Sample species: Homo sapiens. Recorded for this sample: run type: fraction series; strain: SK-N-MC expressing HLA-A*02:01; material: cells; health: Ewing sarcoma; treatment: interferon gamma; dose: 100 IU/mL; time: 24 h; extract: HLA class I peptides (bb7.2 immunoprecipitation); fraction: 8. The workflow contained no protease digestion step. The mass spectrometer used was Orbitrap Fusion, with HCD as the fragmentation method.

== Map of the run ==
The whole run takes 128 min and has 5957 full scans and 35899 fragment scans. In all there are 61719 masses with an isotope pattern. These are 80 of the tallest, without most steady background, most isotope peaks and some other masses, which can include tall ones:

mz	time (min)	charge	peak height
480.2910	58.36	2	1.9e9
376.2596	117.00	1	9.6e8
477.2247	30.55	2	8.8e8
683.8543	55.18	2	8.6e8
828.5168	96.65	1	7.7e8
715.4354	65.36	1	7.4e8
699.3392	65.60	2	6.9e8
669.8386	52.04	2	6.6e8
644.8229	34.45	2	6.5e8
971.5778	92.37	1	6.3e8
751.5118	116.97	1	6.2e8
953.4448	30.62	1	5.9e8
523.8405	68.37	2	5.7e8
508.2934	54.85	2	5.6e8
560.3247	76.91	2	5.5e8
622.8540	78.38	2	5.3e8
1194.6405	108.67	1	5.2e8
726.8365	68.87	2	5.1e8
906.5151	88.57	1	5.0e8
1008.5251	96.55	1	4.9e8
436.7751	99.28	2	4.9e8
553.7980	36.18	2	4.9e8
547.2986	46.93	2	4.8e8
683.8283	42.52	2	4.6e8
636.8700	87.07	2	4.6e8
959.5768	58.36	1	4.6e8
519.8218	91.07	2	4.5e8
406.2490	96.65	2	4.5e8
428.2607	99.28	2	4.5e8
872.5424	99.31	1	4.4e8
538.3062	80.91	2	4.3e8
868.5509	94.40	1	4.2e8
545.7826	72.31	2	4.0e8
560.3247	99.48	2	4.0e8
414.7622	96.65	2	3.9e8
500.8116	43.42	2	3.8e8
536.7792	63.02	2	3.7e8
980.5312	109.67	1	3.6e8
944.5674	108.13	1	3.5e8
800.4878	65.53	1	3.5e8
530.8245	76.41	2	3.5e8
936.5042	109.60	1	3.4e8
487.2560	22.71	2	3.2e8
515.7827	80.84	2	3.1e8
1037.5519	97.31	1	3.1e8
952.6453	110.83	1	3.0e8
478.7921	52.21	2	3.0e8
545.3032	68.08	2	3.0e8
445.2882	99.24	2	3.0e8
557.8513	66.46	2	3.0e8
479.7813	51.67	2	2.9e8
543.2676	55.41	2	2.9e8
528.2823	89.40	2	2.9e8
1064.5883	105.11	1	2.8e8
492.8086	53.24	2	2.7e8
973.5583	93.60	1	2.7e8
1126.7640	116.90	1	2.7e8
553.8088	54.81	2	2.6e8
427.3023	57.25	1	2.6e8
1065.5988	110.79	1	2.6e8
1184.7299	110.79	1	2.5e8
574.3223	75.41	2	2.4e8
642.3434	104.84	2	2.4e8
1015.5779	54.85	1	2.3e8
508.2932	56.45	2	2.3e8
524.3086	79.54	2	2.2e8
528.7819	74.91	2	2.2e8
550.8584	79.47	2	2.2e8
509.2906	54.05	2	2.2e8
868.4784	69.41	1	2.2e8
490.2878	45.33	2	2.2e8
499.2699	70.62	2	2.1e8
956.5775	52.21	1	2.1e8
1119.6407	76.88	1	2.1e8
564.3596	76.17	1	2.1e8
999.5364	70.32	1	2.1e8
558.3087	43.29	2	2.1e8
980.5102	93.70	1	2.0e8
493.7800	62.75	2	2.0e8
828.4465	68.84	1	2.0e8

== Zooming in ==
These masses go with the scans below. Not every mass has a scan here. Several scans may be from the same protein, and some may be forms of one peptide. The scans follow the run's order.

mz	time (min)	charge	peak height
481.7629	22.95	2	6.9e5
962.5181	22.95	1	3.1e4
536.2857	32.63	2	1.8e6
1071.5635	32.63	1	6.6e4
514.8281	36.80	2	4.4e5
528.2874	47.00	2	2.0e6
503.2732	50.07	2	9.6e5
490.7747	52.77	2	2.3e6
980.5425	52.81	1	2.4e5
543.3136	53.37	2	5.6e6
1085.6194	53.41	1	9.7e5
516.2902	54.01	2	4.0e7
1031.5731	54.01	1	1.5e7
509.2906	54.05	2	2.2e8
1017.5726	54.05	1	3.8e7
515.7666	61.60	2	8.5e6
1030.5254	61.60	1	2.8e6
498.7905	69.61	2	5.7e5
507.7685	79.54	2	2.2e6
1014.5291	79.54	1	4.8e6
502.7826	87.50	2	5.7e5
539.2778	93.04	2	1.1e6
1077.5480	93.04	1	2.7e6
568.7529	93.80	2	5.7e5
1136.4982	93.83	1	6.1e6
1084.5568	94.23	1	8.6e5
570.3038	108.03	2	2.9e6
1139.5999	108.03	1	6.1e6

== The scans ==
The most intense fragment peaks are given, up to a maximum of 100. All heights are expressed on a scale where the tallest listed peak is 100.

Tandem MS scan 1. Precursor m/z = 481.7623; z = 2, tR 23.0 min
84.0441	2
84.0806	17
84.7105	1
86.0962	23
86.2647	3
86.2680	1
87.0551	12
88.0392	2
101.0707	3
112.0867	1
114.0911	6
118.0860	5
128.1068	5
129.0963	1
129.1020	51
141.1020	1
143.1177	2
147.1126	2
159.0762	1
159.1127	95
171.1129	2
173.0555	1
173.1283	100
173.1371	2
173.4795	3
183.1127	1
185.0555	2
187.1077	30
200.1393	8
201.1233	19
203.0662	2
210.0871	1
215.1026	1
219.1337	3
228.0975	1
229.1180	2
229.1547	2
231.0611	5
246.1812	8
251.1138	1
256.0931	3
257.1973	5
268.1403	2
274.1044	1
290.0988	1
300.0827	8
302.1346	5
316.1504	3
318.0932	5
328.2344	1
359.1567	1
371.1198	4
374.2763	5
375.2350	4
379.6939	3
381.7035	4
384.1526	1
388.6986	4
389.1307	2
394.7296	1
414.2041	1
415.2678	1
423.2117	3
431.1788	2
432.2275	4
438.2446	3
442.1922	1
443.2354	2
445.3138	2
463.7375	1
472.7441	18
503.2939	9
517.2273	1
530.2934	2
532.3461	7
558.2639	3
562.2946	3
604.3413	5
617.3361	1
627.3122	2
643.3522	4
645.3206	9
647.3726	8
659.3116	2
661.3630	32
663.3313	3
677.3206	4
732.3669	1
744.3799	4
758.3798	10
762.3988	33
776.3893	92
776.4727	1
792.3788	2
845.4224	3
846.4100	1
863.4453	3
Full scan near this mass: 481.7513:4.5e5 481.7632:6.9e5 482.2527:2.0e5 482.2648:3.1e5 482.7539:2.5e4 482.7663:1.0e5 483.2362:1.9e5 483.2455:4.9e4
Best candidate: SLDDSAKKV - 99%
From: Signal peptidase complex subunit 2 (SPCS2, Q15005)
Identified fragments: y1 = 118.09 | y2 = 246.18 | y3 = 374.28 | y4 = 445.31 | y5 = 532.35 | y6 = 647.37 | y7 = 762.40 | y7²⁺ = 381.70 | y8²⁺ = 438.24 | b2 = 201.12 | b3 = 316.15 | b4 = 431.18 | y2-NH3 = 229.15 | b2-H2O = 183.11 | a2 = 173.13 | int. DSA-H2O = 256.09 | int. DSA = 274.10 | int. DDS-H2O = 300.08 | int. DDS = 318.09 | int. AKK = 328.23 | int. DDSA = 389.13 | int. SAKK = 415.27 | Imm-K-NH3 = 84.08 | Imm-L/I = 86.10 | Imm-D = 88.04

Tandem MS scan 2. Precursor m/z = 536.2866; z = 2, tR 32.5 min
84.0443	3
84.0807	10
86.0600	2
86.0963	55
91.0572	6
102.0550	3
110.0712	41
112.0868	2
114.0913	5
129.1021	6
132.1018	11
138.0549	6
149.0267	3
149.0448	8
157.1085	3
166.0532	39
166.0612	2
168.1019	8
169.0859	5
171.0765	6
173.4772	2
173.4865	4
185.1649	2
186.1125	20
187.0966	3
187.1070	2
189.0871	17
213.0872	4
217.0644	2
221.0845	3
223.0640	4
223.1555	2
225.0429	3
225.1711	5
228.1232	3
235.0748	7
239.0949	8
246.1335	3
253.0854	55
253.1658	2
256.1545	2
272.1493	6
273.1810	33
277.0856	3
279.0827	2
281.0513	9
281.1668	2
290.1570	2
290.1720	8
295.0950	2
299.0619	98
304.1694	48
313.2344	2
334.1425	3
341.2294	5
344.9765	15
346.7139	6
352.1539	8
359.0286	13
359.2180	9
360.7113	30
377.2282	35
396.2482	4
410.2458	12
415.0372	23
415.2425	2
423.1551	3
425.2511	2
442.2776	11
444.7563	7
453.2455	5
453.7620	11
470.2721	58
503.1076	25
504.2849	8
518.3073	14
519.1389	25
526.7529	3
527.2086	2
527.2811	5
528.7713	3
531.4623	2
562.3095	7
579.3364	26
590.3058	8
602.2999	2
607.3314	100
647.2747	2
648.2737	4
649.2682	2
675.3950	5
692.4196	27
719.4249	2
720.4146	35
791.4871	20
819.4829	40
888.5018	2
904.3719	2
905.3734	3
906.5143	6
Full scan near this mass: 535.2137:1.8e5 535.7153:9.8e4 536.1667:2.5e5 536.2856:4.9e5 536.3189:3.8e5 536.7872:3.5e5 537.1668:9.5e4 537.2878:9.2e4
Best candidate: RLAEHIVSM(ox) - 99%
From: Ubiquitin carboxyl-terminal hydrolase 34 (USP34, Q70CQ2)
Identified fragments: y1 = 166.05 | y2 = 253.09 | y3 = 352.15 | y5 = 602.30 | b3 = 341.23 | b4 = 470.27 | b5 = 607.33 | b5²⁺ = 304.17 | b6 = 720.41 | b6²⁺ = 360.71 | b7 = 819.48 | b7²⁺ = 410.25 | b8 = 906.51 | b8²⁺ = 453.76 | y2-CH4SO = 189.09 | y2-H2O = 235.07 | y3-H2O = 334.14 | b2-NH3 = 253.17 | b4-NH3 = 453.25 | b5-NH3 = 590.31 | b8-H2O = 888.50 | b8-H2O²⁺ = 444.76 | a3 = 313.23 | a4 = 442.28 | a5 = 579.34 | a6 = 692.42 | a7 = 791.49 | prec-CH4SO²⁺ = 504.28 | prec-H2O²⁺ = 527.28 | int. VS = 187.11 | Imm-E-H2O = 84.04 | Imm-L/I = 86.10 | Imm-E = 102.06 | Imm-H = 110.07 | Imm-R-NH3 = 112.09

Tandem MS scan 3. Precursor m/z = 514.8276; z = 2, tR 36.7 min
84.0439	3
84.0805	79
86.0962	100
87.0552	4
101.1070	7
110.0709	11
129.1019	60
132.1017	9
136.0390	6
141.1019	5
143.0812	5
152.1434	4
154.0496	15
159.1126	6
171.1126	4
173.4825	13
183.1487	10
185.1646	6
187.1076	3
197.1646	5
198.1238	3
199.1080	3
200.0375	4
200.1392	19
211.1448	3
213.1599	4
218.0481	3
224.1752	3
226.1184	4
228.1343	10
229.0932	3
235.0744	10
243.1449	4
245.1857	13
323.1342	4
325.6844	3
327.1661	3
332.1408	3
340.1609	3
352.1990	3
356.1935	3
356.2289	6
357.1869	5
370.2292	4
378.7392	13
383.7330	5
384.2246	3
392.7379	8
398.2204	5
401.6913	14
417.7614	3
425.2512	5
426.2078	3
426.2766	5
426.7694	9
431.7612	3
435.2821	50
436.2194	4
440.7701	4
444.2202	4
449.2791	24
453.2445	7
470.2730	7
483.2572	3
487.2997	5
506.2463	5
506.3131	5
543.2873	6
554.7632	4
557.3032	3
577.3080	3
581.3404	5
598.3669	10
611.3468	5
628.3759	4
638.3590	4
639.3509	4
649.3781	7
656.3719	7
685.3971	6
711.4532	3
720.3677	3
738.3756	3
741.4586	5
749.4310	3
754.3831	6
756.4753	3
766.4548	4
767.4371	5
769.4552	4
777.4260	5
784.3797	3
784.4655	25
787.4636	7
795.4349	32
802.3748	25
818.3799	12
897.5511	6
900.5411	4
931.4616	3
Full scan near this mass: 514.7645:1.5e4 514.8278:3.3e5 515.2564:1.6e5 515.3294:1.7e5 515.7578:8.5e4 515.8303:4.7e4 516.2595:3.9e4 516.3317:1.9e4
Best candidate: KLNNKSVIL - 99%
From: DNA polymerase alpha subunit B (POLA2, Q14181)
Identified fragments: y1 = 132.10 | y2 = 245.19 | y7 = 787.46 | b3 = 356.23 | b4 = 470.27 | b5 = 598.37 | b6 = 685.40 | b7 = 784.47 | b7²⁺ = 392.74 | b8 = 897.55 | b8²⁺ = 449.28 | y7-H2O = 769.46 | b2-H2O = 224.18 | b4-NH3 = 453.24 | b5-NH3 = 581.34 | b7-H2O = 766.45 | b7-NH3 = 767.44 | b7-H2O²⁺ = 383.73 | b7-NH3²⁺ = 384.22 | b8-NH3²⁺ = 440.77 | a1 = 101.11 | a7 = 756.48 | prec-NH3²⁺ = 506.31 | int. NNK = 357.19 | int. NNKS = 444.22 | Imm-K-NH3 = 84.08 | Imm-L/I = 86.10 | Imm-N = 87.06

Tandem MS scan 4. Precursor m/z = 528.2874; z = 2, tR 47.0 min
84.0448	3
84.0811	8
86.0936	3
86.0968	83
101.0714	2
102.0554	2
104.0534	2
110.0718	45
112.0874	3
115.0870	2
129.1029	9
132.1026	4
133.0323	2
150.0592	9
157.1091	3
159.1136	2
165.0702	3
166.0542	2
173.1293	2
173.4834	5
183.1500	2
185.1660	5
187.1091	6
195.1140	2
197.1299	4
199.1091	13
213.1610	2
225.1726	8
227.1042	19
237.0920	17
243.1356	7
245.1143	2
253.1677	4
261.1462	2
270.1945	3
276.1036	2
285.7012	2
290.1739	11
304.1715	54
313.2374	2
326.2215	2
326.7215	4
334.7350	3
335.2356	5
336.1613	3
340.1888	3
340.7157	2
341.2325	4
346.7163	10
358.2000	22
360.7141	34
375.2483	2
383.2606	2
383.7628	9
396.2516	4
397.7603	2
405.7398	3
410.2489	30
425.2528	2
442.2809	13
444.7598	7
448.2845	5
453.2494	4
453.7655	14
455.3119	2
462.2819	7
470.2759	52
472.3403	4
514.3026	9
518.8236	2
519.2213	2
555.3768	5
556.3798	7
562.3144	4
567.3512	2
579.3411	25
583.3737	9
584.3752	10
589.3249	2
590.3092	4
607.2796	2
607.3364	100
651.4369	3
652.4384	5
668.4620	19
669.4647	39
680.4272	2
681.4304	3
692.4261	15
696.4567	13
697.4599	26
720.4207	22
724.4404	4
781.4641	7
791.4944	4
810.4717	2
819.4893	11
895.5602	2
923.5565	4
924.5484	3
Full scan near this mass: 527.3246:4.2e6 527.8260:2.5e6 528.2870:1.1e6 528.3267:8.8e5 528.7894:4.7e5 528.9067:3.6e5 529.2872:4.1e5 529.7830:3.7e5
Relative to scan 2, the neutral mass is about 16.00 Da lighter. Recurring here: scan 2's b4, b5, b5²⁺, b6, b6²⁺, b7, b7²⁺ and b8²⁺. Moved by the same mass: scan 2's y1 to 150.06, y2 to 237.09, y3 to 336.16.
Best candidate: RLAEHIVSM - 99%
From: Ubiquitin carboxyl-terminal hydrolase 34 (USP34, Q70CQ2)
Identified fragments: y1 = 150.06 | y2 = 237.09 | y3 = 336.16 | b2 = 270.19 | b3 = 341.23 | b4 = 470.28 | b5 = 607.34 | b5²⁺ = 304.17 | b6 = 720.42 | b6²⁺ = 360.71 | b7 = 819.49 | b7²⁺ = 410.25 | b8²⁺ = 453.77 | b2-NH3 = 253.17 | b4-NH3 = 453.25 | b5-H2O = 589.32 | b5-NH3 = 590.31 | b8-H2O²⁺ = 444.76 | a3 = 313.24 | a4 = 442.28 | a5 = 579.34 | a6 = 692.43 | a7 = 791.49 | int. VS-CO = 159.11 | int. IV-CO = 185.17 | int. VS = 187.11 | int. IV = 213.16 | Imm-E-H2O = 84.04 | Imm-L/I = 86.10 | Imm-E = 102.06 | Imm-M = 104.05 | Imm-H = 110.07 | Imm-R-NH3 = 112.09
Likely also present: RLKGQIPEI, charge 2, m/z 527.32; its peaks: y1 = 132.10 | y2 = 261.15 | y3 = 358.20 | b4 = 455.31 | b5 = 583.37 | b6 = 696.46

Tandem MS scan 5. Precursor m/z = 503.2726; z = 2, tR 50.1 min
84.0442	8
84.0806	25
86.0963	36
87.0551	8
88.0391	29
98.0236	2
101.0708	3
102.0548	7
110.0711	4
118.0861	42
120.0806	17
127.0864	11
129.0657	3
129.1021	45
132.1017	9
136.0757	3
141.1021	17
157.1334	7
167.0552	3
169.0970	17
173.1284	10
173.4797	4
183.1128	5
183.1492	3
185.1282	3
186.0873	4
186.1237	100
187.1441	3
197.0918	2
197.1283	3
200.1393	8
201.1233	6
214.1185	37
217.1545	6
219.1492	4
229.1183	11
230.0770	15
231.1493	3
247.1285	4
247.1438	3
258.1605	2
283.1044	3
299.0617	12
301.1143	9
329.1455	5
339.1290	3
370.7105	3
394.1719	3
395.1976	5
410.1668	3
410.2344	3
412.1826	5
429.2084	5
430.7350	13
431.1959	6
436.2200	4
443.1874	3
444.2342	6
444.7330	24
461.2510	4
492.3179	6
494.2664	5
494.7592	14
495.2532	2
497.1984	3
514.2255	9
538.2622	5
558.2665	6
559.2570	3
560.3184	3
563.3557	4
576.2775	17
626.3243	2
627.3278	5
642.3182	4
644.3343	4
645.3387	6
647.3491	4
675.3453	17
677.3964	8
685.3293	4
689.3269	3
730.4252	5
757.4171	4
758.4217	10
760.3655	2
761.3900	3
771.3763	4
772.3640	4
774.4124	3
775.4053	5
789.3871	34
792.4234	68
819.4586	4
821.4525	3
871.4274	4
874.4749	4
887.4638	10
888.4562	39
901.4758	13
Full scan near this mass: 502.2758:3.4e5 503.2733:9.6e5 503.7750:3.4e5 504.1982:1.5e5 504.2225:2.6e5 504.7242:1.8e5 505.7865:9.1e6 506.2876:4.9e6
Best candidate: NVDNAKFVV - 99%
From: Serine/threonine-protein kinase SMG1 (SMG1, Q96Q15)
Identified fragments: y1 = 118.09 | y2 = 217.15 | y4 = 492.32 | y5 = 563.36 | y6 = 677.40 | y7 = 792.42 | b2 = 214.12 | b3 = 329.15 | b4 = 443.19 | b5 = 514.23 | b6 = 642.32 | b7 = 789.39 | b7²⁺ = 395.20 | b8 = 888.46 | b8²⁺ = 444.73 | y7-H2O = 774.41 | b2-NH3 = 197.09 | b5-NH3 = 497.20 | b7-H2O = 771.38 | b7-NH3 = 772.36 | b8-NH3 = 871.43 | b8-NH3²⁺ = 436.22 | a1 = 87.06 | a2 = 186.12 | a7 = 761.39 | prec-H2O²⁺ = 494.27 | prec-NH3²⁺ = 494.76 | int. NA = 186.09 | int. AK = 200.14 | int. FV-CO = 219.15 | int. DN = 230.08 | int. FV = 247.14 | int. DNA = 301.11 | int. DNAK = 429.21 | int. NAKF = 461.25 | Imm-K-NH3 = 84.08 | Imm-D = 88.04 | Imm-F = 120.08

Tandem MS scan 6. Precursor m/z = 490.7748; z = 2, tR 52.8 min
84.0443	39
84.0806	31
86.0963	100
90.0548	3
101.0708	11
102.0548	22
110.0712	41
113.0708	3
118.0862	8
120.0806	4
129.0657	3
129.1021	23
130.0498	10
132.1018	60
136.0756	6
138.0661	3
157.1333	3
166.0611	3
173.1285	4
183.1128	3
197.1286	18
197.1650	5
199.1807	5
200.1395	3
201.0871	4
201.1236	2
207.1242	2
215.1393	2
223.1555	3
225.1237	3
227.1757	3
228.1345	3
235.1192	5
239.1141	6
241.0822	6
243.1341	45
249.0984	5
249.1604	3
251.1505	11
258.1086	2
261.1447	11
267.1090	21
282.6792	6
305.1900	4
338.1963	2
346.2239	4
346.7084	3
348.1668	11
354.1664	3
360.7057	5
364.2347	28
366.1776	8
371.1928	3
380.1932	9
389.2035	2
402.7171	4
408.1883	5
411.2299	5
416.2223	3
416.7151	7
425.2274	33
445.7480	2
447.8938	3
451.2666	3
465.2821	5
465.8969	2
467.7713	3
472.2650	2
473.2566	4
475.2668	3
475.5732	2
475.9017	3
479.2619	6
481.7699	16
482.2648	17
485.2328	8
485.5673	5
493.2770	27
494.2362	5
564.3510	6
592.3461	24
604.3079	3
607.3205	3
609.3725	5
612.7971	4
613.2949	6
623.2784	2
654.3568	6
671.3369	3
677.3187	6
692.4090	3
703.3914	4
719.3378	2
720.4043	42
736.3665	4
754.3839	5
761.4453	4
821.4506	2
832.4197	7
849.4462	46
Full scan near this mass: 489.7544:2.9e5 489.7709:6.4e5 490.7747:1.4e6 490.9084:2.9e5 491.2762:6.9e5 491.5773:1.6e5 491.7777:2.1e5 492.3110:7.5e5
Best candidate: LLHEVQEL - 90%
From: Dynactin subunit 2 (DCTN2, Q13561)
Identified fragments: y1 = 132.10 | y2 = 261.14 | y3 = 389.20 | b2 = 227.18 | b3 = 364.23 | b4 = 493.28 | b5 = 592.35 | b6 = 720.40 | b6²⁺ = 360.71 | b7 = 849.45 | b7²⁺ = 425.23 | y2-H2O = 243.13 | y3-H2O = 371.19 | y6-H2O = 736.37 | b3-H2O = 346.22 | b4-H2O = 475.27 | b7-NH3 = 832.42 | b7-H2O²⁺ = 416.22 | b7-NH3²⁺ = 416.72 | a2 = 199.18 | a4 = 465.28 | a5 = 564.35 | a6 = 692.41 | a7 = 821.45 | prec-H2O²⁺ = 481.77 | prec-NH3²⁺ = 482.26 | int. VQ-CO = 200.14 | int. LH-CO = 223.16 | int. VQ = 228.13 | int. HE-CO = 239.11 | int. HE-H2O = 249.10 | int. LH = 251.15 | int. QE = 258.11 | int. HE = 267.11 | int. HEV-H2O = 348.17 | int. HEV = 366.18 | int. LHE = 380.19 | int. LHEV = 479.26 | int. HEVQ = 494.24 | Imm-E-H2O = 84.04 | Imm-L/I = 86.10 | Imm-Q = 101.07 | Imm-E = 102.05 | Imm-H = 110.07

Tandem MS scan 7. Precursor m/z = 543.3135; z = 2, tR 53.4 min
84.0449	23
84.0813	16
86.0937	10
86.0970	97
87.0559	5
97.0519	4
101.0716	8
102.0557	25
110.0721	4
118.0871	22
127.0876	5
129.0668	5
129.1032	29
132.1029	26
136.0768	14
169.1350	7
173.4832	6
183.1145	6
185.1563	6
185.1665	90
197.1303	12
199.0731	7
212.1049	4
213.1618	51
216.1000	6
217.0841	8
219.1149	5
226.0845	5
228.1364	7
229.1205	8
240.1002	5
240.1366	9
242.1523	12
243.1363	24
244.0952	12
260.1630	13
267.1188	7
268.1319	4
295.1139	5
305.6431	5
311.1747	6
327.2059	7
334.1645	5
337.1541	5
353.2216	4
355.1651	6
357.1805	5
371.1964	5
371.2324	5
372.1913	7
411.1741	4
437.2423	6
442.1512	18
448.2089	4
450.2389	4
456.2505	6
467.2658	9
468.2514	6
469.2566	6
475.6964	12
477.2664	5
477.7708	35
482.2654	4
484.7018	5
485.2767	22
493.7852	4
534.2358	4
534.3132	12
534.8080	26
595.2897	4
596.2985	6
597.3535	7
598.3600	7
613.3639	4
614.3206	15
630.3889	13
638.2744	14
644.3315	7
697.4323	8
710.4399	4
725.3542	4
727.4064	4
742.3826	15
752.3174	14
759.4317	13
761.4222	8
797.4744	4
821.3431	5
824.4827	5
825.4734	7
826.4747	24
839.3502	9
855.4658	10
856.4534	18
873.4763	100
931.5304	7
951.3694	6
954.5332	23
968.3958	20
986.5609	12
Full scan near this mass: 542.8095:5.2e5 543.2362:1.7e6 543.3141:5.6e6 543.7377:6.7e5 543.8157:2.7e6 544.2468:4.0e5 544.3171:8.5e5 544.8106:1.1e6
Best candidate: VLNEKLEQL - 99%
From: Diacylglycerol kinase eta (DGKH, Q86XP1)
Identified fragments: y1 = 132.10 | y2 = 260.16 | y5 = 630.39 | y6 = 759.43 | y7 = 873.48 | y7²⁺ = 437.24 | y8 = 986.56 | y8²⁺ = 493.79 | b2 = 213.16 | b3 = 327.21 | b4 = 456.25 | b6 = 697.43 | b7 = 826.47 | b8 = 954.53 | b8²⁺ = 477.77 | y2-H2O = 242.15 | y2-NH3 = 243.14 | y3-H2O = 371.20 | y5-NH3 = 613.36 | y7-H2O = 855.47 | y7-NH3 = 856.45 | b8-NH3²⁺ = 469.26 | a2 = 185.17 | prec-H2O²⁺ = 534.31 | prec-NH3²⁺ = 534.81 | int. NE-CO = 216.10 | int. NE-H2O = 226.08 | int. LN = 228.14 | int. NE = 244.10 | int. EKL-H2O = 353.22 | int. LNE = 357.18 | int. EKL = 371.23 | int. NEK = 372.19 | int. LNEK = 485.28 | Imm-E-H2O = 84.04 | Imm-K-NH3 = 84.08 | Imm-L/I = 86.10 | Imm-N = 87.06 | Imm-Q = 101.07 | Imm-E = 102.06
Likely also present: YMM(ox)PVNSEV, charge 2, m/z 543.24; its peaks: y1 = 118.09 | b2 = 295.11 | y3 = 334.16 | b3 = 442.15 | y4 = 448.21 | b5 = 638.27 | y6 = 644.33 | b6 = 752.32 | b7 = 839.35 | b8 = 968.40

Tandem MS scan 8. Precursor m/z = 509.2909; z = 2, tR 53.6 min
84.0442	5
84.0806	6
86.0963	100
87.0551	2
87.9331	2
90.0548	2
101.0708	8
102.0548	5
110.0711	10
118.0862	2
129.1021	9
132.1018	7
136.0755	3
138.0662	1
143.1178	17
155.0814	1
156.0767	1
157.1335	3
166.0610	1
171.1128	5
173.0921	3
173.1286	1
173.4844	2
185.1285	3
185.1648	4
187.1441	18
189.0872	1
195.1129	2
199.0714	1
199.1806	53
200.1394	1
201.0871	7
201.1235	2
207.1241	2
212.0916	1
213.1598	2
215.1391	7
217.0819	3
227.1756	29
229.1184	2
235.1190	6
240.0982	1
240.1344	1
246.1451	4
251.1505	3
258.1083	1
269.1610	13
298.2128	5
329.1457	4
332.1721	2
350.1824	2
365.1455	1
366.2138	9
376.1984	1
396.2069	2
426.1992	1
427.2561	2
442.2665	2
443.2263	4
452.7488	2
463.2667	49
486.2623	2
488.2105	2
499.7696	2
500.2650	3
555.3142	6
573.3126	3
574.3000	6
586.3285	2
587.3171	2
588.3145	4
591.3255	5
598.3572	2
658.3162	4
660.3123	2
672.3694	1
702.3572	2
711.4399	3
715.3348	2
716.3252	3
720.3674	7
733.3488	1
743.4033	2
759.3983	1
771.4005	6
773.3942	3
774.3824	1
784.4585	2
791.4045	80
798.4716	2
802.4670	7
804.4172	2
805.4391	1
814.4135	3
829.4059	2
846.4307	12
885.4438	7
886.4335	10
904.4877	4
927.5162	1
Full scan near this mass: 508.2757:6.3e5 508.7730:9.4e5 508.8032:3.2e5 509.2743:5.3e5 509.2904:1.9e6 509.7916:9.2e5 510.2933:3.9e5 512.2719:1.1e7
Best candidate: LIAEQPPHL - 99%
From: Phosphoserine phosphatase (PSPH, P78330)
Identified fragments: y1 = 132.10 | y2 = 269.16 | y3 = 366.21 | y4 = 463.27 | y5 = 591.33 | y6 = 720.37 | y7 = 791.40 | y7²⁺ = 396.21 | y8 = 904.49 | y8²⁺ = 452.75 | b2 = 227.18 | b3 = 298.21 | b4 = 427.26 | b5 = 555.31 | y2-H2O = 251.15 | y5-NH3 = 574.30 | y6-H2O = 702.36 | y7-H2O = 773.39 | y7-NH3 = 774.38 | a2 = 199.18 | int. IA-CO = 157.13 | int. AE-CO = 173.09 | int. IA = 185.13 | int. PP = 195.11 | int. AE = 201.09 | int. PH-CO = 207.12 | int. PH = 235.12 | int. EQ-H2O = 240.10 | int. EQ = 258.11 | int. AEQ = 329.15 | int. PPH = 332.17 | int. AEQP = 426.20 | Imm-E-H2O = 84.04 | Imm-L/I = 86.10 | Imm-Q = 101.07 | Imm-E = 102.05 | Imm-H = 110.07
Likely also present: GLSERDINL, charge 2, m/z 508.77; its peaks: b2 = 171.11 | y2 = 246.15 | b6 = 658.32 | y6 = 759.40 | b7 = 771.40 | y7 = 846.43 | b8 = 885.44

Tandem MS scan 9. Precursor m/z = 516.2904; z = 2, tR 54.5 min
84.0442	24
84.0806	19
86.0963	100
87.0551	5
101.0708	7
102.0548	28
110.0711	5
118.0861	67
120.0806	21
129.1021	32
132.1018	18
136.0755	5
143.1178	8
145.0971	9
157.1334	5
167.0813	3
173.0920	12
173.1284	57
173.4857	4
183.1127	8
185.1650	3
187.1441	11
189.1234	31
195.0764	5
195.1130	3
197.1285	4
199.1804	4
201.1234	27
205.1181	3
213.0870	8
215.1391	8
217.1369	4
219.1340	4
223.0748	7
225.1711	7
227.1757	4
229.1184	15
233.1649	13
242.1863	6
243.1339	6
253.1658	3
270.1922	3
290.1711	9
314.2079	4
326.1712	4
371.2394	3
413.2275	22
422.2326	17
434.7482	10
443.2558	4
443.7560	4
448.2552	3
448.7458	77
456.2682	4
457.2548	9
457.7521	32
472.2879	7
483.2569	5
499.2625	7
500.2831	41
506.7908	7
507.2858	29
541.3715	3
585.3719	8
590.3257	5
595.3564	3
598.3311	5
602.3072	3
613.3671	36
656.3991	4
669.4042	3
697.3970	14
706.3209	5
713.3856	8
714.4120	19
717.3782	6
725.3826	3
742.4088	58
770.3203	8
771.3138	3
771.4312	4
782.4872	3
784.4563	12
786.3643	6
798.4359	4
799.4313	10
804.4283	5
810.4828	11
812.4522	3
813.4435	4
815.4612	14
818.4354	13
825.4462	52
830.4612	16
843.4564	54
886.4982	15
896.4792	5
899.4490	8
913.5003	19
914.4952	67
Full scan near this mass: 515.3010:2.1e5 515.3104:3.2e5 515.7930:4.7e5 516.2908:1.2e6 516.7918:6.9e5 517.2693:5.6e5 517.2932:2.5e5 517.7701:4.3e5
Best candidate: RLTELETAV - 99%
From: Dynactin subunit 2 (DCTN2, Q13561)
Identified fragments: y1 = 118.09 | y2 = 189.12 | y3 = 290.17 | b2 = 270.19 | b3 = 371.24 | b4 = 500.28 | b5 = 613.37 | b6 = 742.41 | b7 = 843.46 | b7²⁺ = 422.23 | b8 = 914.50 | b8²⁺ = 457.75 | b2-NH3 = 253.17 | b4-NH3 = 483.26 | b5-H2O = 595.36 | b6-NH3 = 725.38 | b7-H2O = 825.45 | b7-H2O²⁺ = 413.23 | b8-H2O = 896.48 | b8-H2O²⁺ = 448.75 | a4 = 472.29 | a5 = 585.37 | a6 = 714.41 | a7 = 815.46 | a8 = 886.50 | prec-H2O²⁺ = 507.29 | int. TA-CO = 145.10 | int. TA = 173.09 | int. LT-CO = 187.14 | int. LT-H2O = 197.13 | int. LT = 215.14 | int. EL = 243.13 | Imm-E-H2O = 84.04 | Imm-L/I = 86.10 | Imm-E = 102.05
Likely also present: SLLKVDQEV, charge 2, m/z 515.79; its peaks: b2 = 201.12 | b3 = 314.21 | b5 = 541.37 | b6 = 656.40 | y6 = 717.38 | b7 = 784.46 | y7 = 830.46 | b8 = 913.50

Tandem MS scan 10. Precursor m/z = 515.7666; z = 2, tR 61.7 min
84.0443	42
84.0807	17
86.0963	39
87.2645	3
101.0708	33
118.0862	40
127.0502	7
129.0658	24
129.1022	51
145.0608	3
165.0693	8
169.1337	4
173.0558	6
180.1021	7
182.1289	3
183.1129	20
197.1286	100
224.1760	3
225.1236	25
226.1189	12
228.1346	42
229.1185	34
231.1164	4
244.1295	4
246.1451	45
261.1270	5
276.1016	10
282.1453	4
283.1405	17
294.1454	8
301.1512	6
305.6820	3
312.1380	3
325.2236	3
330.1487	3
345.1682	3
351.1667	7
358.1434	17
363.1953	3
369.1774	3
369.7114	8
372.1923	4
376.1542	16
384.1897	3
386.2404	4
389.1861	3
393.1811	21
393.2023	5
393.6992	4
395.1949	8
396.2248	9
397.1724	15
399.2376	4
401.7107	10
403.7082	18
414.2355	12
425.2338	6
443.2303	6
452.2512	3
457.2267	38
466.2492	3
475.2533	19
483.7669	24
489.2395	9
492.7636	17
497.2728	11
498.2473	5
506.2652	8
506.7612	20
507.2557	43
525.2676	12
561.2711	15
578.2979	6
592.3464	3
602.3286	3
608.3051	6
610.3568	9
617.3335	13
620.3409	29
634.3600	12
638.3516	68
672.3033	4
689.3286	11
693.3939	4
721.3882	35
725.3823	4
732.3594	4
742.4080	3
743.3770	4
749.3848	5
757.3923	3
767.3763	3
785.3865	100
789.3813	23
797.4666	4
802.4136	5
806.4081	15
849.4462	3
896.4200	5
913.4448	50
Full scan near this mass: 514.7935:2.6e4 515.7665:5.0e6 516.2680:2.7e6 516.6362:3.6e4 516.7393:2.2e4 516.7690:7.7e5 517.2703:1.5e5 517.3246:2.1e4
Best candidate: (pyro)-QIGDKIM(ox)QV - 99%
From: Tax1-binding protein 3 (TAX1BP3, O14907)
Identified fragments: y1 = 118.09 | y2 = 246.15 | y3 = 393.18 | y4 = 506.27 | y5 = 634.36 | y6 = 749.38 | y7 = 806.41 | y7²⁺ = 403.71 | b2 = 225.12 | b3 = 282.15 | b4 = 397.17 | b5 = 525.27 | b6 = 638.35 | b7 = 785.39 | b8 = 913.44 | b8²⁺ = 457.23 | y2-H2O = 228.13 | y2-NH3 = 229.12 | y3-NH3 = 376.15 | y4-NH3 = 489.24 | y5-NH3 = 617.33 | y6-NH3 = 732.36 | y7-CH4SO = 742.41 | y7-NH3 = 789.38 | y7-NH3²⁺ = 395.19 | b6-H2O = 620.34 | b7-CH4SO = 721.39 | b7-H2O = 767.38 | b7-H2O²⁺ = 384.19 | b8-CH4SO = 849.45 | b8-NH3 = 896.42 | a1 = 84.04 | a2 = 197.13 | a4 = 369.18 | a5 = 497.27 | a6 = 610.36 | a7 = 757.39 | prec-CH4SO²⁺ = 483.77 | prec-H2O²⁺ = 506.76 | prec-NH3²⁺ = 507.26 | int. GD-CO = 145.06 | int. GD = 173.06 | int. DK = 244.13 | int. IM(ox) = 261.13 | int. M(ox)Q = 276.10 | int. GDK = 301.15 | int. IM(ox)Q = 389.19 | int. IGDK = 414.24 | Imm-K-NH3 = 84.08 | Imm-L/I = 86.10 | Imm-Q = 101.07

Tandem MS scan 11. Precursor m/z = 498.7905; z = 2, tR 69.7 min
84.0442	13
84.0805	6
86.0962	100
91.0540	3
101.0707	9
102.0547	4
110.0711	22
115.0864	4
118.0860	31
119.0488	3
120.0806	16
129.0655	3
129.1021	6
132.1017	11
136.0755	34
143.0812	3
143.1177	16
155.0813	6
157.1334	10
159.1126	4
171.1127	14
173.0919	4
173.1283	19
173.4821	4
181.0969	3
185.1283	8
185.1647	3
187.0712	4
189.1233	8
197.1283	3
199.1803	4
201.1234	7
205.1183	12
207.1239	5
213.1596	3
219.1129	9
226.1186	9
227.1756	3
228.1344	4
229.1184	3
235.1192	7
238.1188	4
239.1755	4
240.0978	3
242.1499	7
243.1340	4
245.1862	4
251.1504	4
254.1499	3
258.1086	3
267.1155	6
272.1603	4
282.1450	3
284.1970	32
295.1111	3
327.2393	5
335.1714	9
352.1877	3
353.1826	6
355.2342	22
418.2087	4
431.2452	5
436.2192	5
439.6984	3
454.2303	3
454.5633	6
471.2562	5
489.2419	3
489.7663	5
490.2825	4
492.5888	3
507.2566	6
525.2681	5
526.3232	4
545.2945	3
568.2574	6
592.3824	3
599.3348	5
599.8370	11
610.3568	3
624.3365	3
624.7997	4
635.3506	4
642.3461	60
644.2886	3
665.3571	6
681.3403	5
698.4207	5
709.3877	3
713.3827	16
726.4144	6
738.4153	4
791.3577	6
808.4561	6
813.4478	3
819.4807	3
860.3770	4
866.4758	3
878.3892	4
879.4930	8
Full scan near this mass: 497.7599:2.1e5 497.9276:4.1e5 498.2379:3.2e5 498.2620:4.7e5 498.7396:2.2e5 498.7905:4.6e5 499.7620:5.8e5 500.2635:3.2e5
Best candidate: GLIAPGPTTAV - 99%
From: Protein wntless homolog (WLS, Q5T9L3)
Identified fragments: y1 = 118.09 | y2 = 189.12 | y6 = 545.29 | y7 = 642.35 | y8 = 713.38 | b2 = 171.11 | b3 = 284.20 | b4 = 355.23 | b9 = 808.46 | b10 = 879.49 | y3-H2O = 272.16 | y7-H2O = 624.34 | a2 = 143.12 | a4 = 327.24 | int. APG = 226.12 | int. PGPT = 353.18 | int. PGPTT = 454.23 | int. PGPTTA = 525.27 | Imm-L/I = 86.10
Likely also present: ALSPQLQQL, charge 2, m/z 499.29; its peaks: y1 = 132.10 | b2 = 185.13 | b6 = 610.36 | y6 = 726.41 | b7 = 738.42 | y7 = 813.45 | b8 = 866.48

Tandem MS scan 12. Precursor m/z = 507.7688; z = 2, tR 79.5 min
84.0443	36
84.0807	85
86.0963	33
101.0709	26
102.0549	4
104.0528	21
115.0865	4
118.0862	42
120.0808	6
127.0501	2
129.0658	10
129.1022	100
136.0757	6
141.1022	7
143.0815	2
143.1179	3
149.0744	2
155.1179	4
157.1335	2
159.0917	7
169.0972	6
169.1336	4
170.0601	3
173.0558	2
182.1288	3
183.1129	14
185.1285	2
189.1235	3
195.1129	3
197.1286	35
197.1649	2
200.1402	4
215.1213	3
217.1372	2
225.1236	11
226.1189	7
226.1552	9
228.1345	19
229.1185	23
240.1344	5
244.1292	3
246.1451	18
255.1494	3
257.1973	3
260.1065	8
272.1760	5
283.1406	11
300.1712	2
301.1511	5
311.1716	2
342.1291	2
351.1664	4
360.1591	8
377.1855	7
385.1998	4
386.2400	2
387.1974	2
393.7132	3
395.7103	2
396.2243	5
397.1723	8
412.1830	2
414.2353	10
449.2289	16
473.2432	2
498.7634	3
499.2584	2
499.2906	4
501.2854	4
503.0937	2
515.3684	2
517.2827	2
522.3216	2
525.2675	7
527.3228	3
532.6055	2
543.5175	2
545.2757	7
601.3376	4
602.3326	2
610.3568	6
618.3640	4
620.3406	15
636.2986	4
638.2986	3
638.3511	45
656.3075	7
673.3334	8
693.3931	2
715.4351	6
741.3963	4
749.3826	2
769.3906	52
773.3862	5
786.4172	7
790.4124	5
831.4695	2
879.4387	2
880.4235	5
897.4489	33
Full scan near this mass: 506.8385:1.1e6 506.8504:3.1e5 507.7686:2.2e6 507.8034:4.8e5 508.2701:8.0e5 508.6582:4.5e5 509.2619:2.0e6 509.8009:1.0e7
Relative to scan 10, the neutral mass is about 16.00 Da lighter. Recurring here: that scan's b2, b4, b5, b6, y1 and y2. Moved by the same mass, divided by the ion's charge: that scan's b7 to 769.39, b8 to 897.45, b8²⁺ to 449.23, y3 to 377.19, y5 to 618.36.
Best candidate: (pyro)-QIGDKIMQV - 99%
From: Tax1-binding protein 3 (TAX1BP3, O14907)
Identified fragments: y1 = 118.09 | y2 = 246.15 | y3 = 377.19 | y5 = 618.36 | y7 = 790.41 | y7²⁺ = 395.71 | b2 = 225.12 | b4 = 397.17 | b5 = 525.27 | b6 = 638.35 | b7 = 769.39 | b7²⁺ = 385.20 | b8 = 897.45 | b8²⁺ = 449.23 | y2-H2O = 228.13 | y2-NH3 = 229.12 | y3-NH3 = 360.16 | y4-NH3 = 473.24 | y5-NH3 = 601.34 | y7-NH3 = 773.39 | y7-NH3²⁺ = 387.20 | b6-H2O = 620.34 | b8-H2O = 879.44 | b8-NH3 = 880.42 | a1 = 84.04 | a2 = 197.13 | a6 = 610.36 | a7 = 741.40 | prec-H2O²⁺ = 498.76 | prec-NH3²⁺ = 499.26 | int. GD = 173.06 | int. DK = 244.13 | int. MQ = 260.11 | int. GDK = 301.15 | int. IGDK = 414.24 | int. KIMQ = 501.29 | Imm-K-NH3 = 84.08 | Imm-L/I = 86.10 | Imm-Q = 101.07 | Imm-M = 104.05

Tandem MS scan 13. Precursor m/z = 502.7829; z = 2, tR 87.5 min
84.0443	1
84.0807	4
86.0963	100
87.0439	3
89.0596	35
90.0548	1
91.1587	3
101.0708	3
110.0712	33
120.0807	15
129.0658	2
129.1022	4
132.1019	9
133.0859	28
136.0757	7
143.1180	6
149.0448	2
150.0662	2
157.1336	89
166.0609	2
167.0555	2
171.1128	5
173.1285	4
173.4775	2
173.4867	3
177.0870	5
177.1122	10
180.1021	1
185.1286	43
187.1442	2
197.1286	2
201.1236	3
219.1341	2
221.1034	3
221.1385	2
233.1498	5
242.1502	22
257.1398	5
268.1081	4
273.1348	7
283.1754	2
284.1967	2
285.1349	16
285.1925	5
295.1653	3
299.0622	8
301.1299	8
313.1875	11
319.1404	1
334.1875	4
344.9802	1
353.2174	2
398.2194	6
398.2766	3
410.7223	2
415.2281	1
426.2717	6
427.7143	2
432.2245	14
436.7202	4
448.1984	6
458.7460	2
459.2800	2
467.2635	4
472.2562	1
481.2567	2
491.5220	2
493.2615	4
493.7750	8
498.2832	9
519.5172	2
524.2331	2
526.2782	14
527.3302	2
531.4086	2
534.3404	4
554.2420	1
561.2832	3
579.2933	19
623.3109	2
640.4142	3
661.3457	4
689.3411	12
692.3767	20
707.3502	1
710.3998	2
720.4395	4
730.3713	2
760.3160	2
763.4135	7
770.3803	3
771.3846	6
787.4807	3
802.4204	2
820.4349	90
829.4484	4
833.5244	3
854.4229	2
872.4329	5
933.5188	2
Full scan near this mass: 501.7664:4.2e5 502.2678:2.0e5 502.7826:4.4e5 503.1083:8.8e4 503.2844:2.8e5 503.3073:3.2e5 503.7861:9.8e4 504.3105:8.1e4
Best candidate: ALGAIFHYI - 99%
From: Ectonucleoside triphosphate diphosphohydrolase 6 (ENTPD6, O75354)
Identified fragments: y1 = 132.10 | y2 = 295.17 | y3 = 432.22 | y4 = 579.29 | y5 = 692.38 | y6 = 763.41 | y7 = 820.43 | y7²⁺ = 410.72 | y8 = 933.52 | y8²⁺ = 467.26 | b2 = 185.13 | b3 = 242.15 | b4 = 313.19 | b5 = 426.27 | b7 = 710.40 | y4-H2O = 561.28 | a2 = 157.13 | a4 = 285.19 | a5 = 398.28 | prec-H2O²⁺ = 493.78 | int. GA-CO = 101.07 | int. GA = 129.07 | int. LG-CO = 143.12 | int. LG = 171.11 | int. FH-CO = 257.14 | int. HY-CO = 273.13 | int. FH = 285.13 | int. HY = 301.13 | int. IFH = 398.22 | int. FHY = 448.20 | Imm-L/I = 86.10 | Imm-H = 110.07 | Imm-F = 120.08 | Imm-Y = 136.08

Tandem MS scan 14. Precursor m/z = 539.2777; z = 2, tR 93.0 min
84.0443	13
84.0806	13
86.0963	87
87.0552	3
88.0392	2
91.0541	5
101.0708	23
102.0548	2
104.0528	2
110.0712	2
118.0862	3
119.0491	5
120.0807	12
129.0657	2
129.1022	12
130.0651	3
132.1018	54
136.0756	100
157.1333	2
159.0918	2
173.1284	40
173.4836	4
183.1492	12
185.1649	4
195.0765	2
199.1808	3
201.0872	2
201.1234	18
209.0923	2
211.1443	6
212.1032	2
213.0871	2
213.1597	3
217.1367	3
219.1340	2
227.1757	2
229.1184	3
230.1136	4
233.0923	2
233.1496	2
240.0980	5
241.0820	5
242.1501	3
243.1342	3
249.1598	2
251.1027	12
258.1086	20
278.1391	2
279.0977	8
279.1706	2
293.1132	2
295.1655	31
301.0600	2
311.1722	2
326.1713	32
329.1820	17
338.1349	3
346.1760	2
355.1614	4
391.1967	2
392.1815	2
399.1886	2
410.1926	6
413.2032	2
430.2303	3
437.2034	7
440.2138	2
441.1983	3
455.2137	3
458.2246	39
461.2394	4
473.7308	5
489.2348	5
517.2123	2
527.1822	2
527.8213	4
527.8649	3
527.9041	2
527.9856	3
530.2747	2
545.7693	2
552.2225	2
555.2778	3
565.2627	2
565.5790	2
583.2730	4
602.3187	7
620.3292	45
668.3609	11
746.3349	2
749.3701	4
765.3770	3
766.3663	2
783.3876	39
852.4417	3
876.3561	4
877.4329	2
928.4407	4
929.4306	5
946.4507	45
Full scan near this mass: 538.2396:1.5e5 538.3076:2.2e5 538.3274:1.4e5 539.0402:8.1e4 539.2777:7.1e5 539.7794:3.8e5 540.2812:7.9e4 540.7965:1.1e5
Best candidate: SLQEPLDYL - 99%
From: Fanconi anemia group I protein (FANCI, Q9NVI1)
Identified fragments: y1 = 132.10 | y2 = 295.17 | y3 = 410.19 | y5 = 620.33 | y6 = 749.37 | y7 = 877.43 | b2 = 201.12 | b3 = 329.18 | b4 = 458.22 | b5 = 555.28 | b6 = 668.36 | b7 = 783.39 | b8 = 946.45 | y3-H2O = 392.18 | y5-H2O = 602.32 | b3-H2O = 311.17 | b4-H2O = 440.21 | b4-NH3 = 441.20 | b7-H2O = 765.38 | b7-NH3 = 766.37 | b8-H2O = 928.44 | b8-NH3 = 929.43 | a2 = 173.13 | a4 = 430.23 | prec-H2O²⁺ = 530.27 | int. PL-CO = 183.15 | int. PL = 211.14 | int. LD = 229.12 | int. QE-CO = 230.11 | int. QE-H2O = 240.10 | int. LQ = 242.15 | int. DY-CO = 251.10 | int. QE = 258.11 | int. DY = 279.10 | int. PLD = 326.17 | int. QEP = 355.16 | int. EPLD = 455.21 | int. PLDY = 489.23 | Imm-E-H2O = 84.04 | Imm-L/I = 86.10 | Imm-D = 88.04 | Imm-Q = 101.07 | Imm-E = 102.05 | Imm-Y = 136.08

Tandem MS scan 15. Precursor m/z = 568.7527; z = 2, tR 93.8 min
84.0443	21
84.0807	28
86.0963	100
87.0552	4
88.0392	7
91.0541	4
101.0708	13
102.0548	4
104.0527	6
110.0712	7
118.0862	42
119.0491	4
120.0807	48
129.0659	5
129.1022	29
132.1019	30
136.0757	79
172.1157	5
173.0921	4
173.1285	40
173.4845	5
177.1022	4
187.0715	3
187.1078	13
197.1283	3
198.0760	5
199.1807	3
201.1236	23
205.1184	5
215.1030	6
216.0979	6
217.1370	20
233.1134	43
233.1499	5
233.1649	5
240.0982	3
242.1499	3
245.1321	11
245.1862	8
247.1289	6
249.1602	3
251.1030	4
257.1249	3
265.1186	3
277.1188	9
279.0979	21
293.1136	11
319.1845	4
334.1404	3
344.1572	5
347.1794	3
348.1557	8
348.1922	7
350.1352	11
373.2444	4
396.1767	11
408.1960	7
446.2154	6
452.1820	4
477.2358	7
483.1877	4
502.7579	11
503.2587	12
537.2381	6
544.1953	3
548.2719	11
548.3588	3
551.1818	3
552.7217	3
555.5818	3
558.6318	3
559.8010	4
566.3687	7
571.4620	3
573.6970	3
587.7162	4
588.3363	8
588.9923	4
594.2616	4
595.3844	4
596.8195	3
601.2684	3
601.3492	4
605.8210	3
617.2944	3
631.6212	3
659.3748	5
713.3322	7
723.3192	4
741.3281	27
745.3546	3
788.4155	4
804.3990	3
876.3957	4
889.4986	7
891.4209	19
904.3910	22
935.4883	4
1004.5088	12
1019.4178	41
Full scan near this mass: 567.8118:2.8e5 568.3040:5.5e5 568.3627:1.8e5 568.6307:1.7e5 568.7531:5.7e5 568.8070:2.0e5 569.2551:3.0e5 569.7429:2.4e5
Best candidate: MLYEGFYDV - 99%
From: Fanconi anemia group I protein (FANCI, Q9NVI1)
Identified fragments: y1 = 118.09 | y2 = 233.11 | y3 = 396.18 | b2 = 245.13 | b3 = 408.20 | b4 = 537.24 | b5 = 594.26 | b6 = 741.33 | b7 = 904.39 | b8 = 1019.42 | y2-H2O = 215.10 | b6-H2O = 723.32 | a2 = 217.14 | a6 = 713.33 | a7 = 876.40 | int. EG = 187.07 | int. YD-CO = 251.10 | int. YE-CO = 265.12 | int. YD = 279.10 | int. YE = 293.11 | int. EGF = 334.14 | int. YEG = 350.14 | int. GFYD = 483.19 | Imm-E-H2O = 84.04 | Imm-L/I = 86.10 | Imm-D = 88.04 | Imm-E = 102.05 | Imm-M = 104.05 | Imm-F = 120.08 | Imm-Y = 136.08
Likely also present: SLFEASQQLL, charge 2, m/z 568.30; its peaks: y1 = 132.10 | b2 = 201.12 | y2 = 245.19 | b3 = 348.19 | y3 = 373.24 | b4 = 477.24 | b5 = 548.27 | y5 = 588.34 | y6 = 659.37 | y7 = 788.42 | b8 = 891.42 | y8 = 935.49 | b9 = 1004.51

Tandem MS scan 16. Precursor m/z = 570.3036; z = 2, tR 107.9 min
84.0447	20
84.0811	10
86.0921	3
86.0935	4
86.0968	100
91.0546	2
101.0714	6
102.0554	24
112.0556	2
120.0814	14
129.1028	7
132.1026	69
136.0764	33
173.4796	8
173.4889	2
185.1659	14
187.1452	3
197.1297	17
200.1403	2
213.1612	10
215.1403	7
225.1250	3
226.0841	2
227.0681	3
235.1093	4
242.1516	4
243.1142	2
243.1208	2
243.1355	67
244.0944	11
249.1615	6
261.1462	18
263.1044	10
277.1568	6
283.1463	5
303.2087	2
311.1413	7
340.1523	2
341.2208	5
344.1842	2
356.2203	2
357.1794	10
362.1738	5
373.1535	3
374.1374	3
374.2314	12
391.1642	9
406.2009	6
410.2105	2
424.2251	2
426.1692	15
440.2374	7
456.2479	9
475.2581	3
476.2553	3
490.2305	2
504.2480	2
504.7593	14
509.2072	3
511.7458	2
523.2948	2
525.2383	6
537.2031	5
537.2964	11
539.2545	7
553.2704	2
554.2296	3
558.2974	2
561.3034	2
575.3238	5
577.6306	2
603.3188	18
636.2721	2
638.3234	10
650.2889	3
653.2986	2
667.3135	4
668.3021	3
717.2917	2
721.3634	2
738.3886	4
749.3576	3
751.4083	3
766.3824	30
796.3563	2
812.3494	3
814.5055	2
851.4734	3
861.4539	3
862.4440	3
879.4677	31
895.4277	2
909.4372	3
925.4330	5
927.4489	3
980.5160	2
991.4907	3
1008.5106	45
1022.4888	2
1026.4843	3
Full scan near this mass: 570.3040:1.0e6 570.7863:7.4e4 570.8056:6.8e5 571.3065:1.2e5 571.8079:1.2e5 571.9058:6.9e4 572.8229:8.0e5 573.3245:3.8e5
Best candidate: VLQDFYLEL - 99%
From: DNA helicase MCM8 (MCM8, Q9UJA3)
Identified fragments: y1 = 132.10 | y2 = 261.15 | y3 = 374.23 | y4 = 537.30 | y7 = 927.45 | b2 = 213.16 | b3 = 341.22 | b4 = 456.25 | b5 = 603.32 | b6 = 766.38 | b7 = 879.47 | b8 = 1008.51 | y2-H2O = 243.14 | y3-H2O = 356.22 | y7-H2O = 909.44 | b6-NH3 = 749.36 | b7-H2O = 861.45 | b7-NH3 = 862.44 | b8-NH3 = 991.49 | a2 = 185.17 | a5 = 575.32 | a6 = 738.39 | a7 = 851.47 | a8 = 980.52 | prec-H2O²⁺ = 561.30 | int. DF-CO = 235.11 | int. LQ = 242.15 | int. QD = 244.09 | int. YL-CO = 249.16 | int. DF = 263.10 | int. YL = 277.16 | int. FY-CO = 283.15 | int. FY = 311.14 | int. LQD = 357.18 | int. QDF = 391.16 | int. YLE = 406.20 | int. FYL = 424.23 | int. DFY = 426.17 | int. LQDF = 504.25 | int. DFYL = 539.25 | int. FYLE = 553.27 | int. QDFY = 554.23 | Imm-E-H2O = 84.04 | Imm-L/I = 86.10 | Imm-Q = 101.07 | Imm-E = 102.06 | Imm-F = 120.08 | Imm-Y = 136.08

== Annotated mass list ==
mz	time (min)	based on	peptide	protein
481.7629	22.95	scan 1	SLDDSAKKV	SPCS2
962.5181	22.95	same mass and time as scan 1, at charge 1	SLDDSAKKV	SPCS2
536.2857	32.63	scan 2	RLAEHIVSM(ox)	USP34
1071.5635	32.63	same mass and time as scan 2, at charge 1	RLAEHIVSM(ox)	USP34
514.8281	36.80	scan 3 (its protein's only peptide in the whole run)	KLNNKSVIL	POLA2 (rests on one peptide)
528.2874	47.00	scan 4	RLAEHIVSM	USP34
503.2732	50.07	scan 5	NVDNAKFVV	SMG1
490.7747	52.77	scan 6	LLHEVQEL	DCTN2
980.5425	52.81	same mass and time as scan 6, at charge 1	LLHEVQEL	DCTN2
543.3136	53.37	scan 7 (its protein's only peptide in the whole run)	VLNEKLEQL	DGKH (rests on one peptide)
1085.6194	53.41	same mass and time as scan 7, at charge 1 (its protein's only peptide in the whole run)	VLNEKLEQL	DGKH (rests on one peptide)
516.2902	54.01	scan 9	RLTELETAV	DCTN2
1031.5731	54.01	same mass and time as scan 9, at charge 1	RLTELETAV	DCTN2
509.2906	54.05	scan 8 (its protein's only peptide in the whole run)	LIAEQPPHL	PSPH (rests on one peptide)
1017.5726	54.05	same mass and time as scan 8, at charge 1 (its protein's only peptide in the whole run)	LIAEQPPHL	PSPH (rests on one peptide)
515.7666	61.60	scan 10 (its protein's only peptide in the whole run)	(pyro)-QIGDKIM(ox)QV	TAX1BP3 (rests on one peptide)
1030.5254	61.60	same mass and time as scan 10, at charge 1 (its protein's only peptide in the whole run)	(pyro)-QIGDKIM(ox)QV	TAX1BP3 (rests on one peptide)
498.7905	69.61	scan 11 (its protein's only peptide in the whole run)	GLIAPGPTTAV	WLS (rests on one peptide)
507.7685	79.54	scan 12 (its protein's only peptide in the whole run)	(pyro)-QIGDKIMQV	TAX1BP3 (rests on one peptide)
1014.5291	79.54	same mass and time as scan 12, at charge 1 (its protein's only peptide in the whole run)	(pyro)-QIGDKIMQV	TAX1BP3 (rests on one peptide)
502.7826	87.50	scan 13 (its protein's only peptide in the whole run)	ALGAIFHYI	ENTPD6 (rests on one peptide)
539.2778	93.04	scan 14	SLQEPLDYL	FANCI
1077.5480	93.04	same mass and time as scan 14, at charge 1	SLQEPLDYL	FANCI
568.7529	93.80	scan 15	MLYEGFYDV	FANCI
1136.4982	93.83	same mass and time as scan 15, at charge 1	MLYEGFYDV	FANCI
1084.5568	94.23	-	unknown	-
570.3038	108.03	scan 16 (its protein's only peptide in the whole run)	VLQDFYLEL	MCM8 (rests on one peptide)
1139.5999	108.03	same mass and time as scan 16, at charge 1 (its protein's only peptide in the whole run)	VLQDFYLEL	MCM8 (rests on one peptide)

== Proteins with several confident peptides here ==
- Scans 6 and 9: 2 peptides of Dynactin subunit 2 (DCTN2, Q13561). These scans cover residues 106-113 and 230-238 of its 401 residues.
- Scans 14 and 15: 2 peptides of Fanconi anemia group I protein (FANCI, Q9NVI1). These scans cover residues 604-612 and 659-667 of its 1328 residues.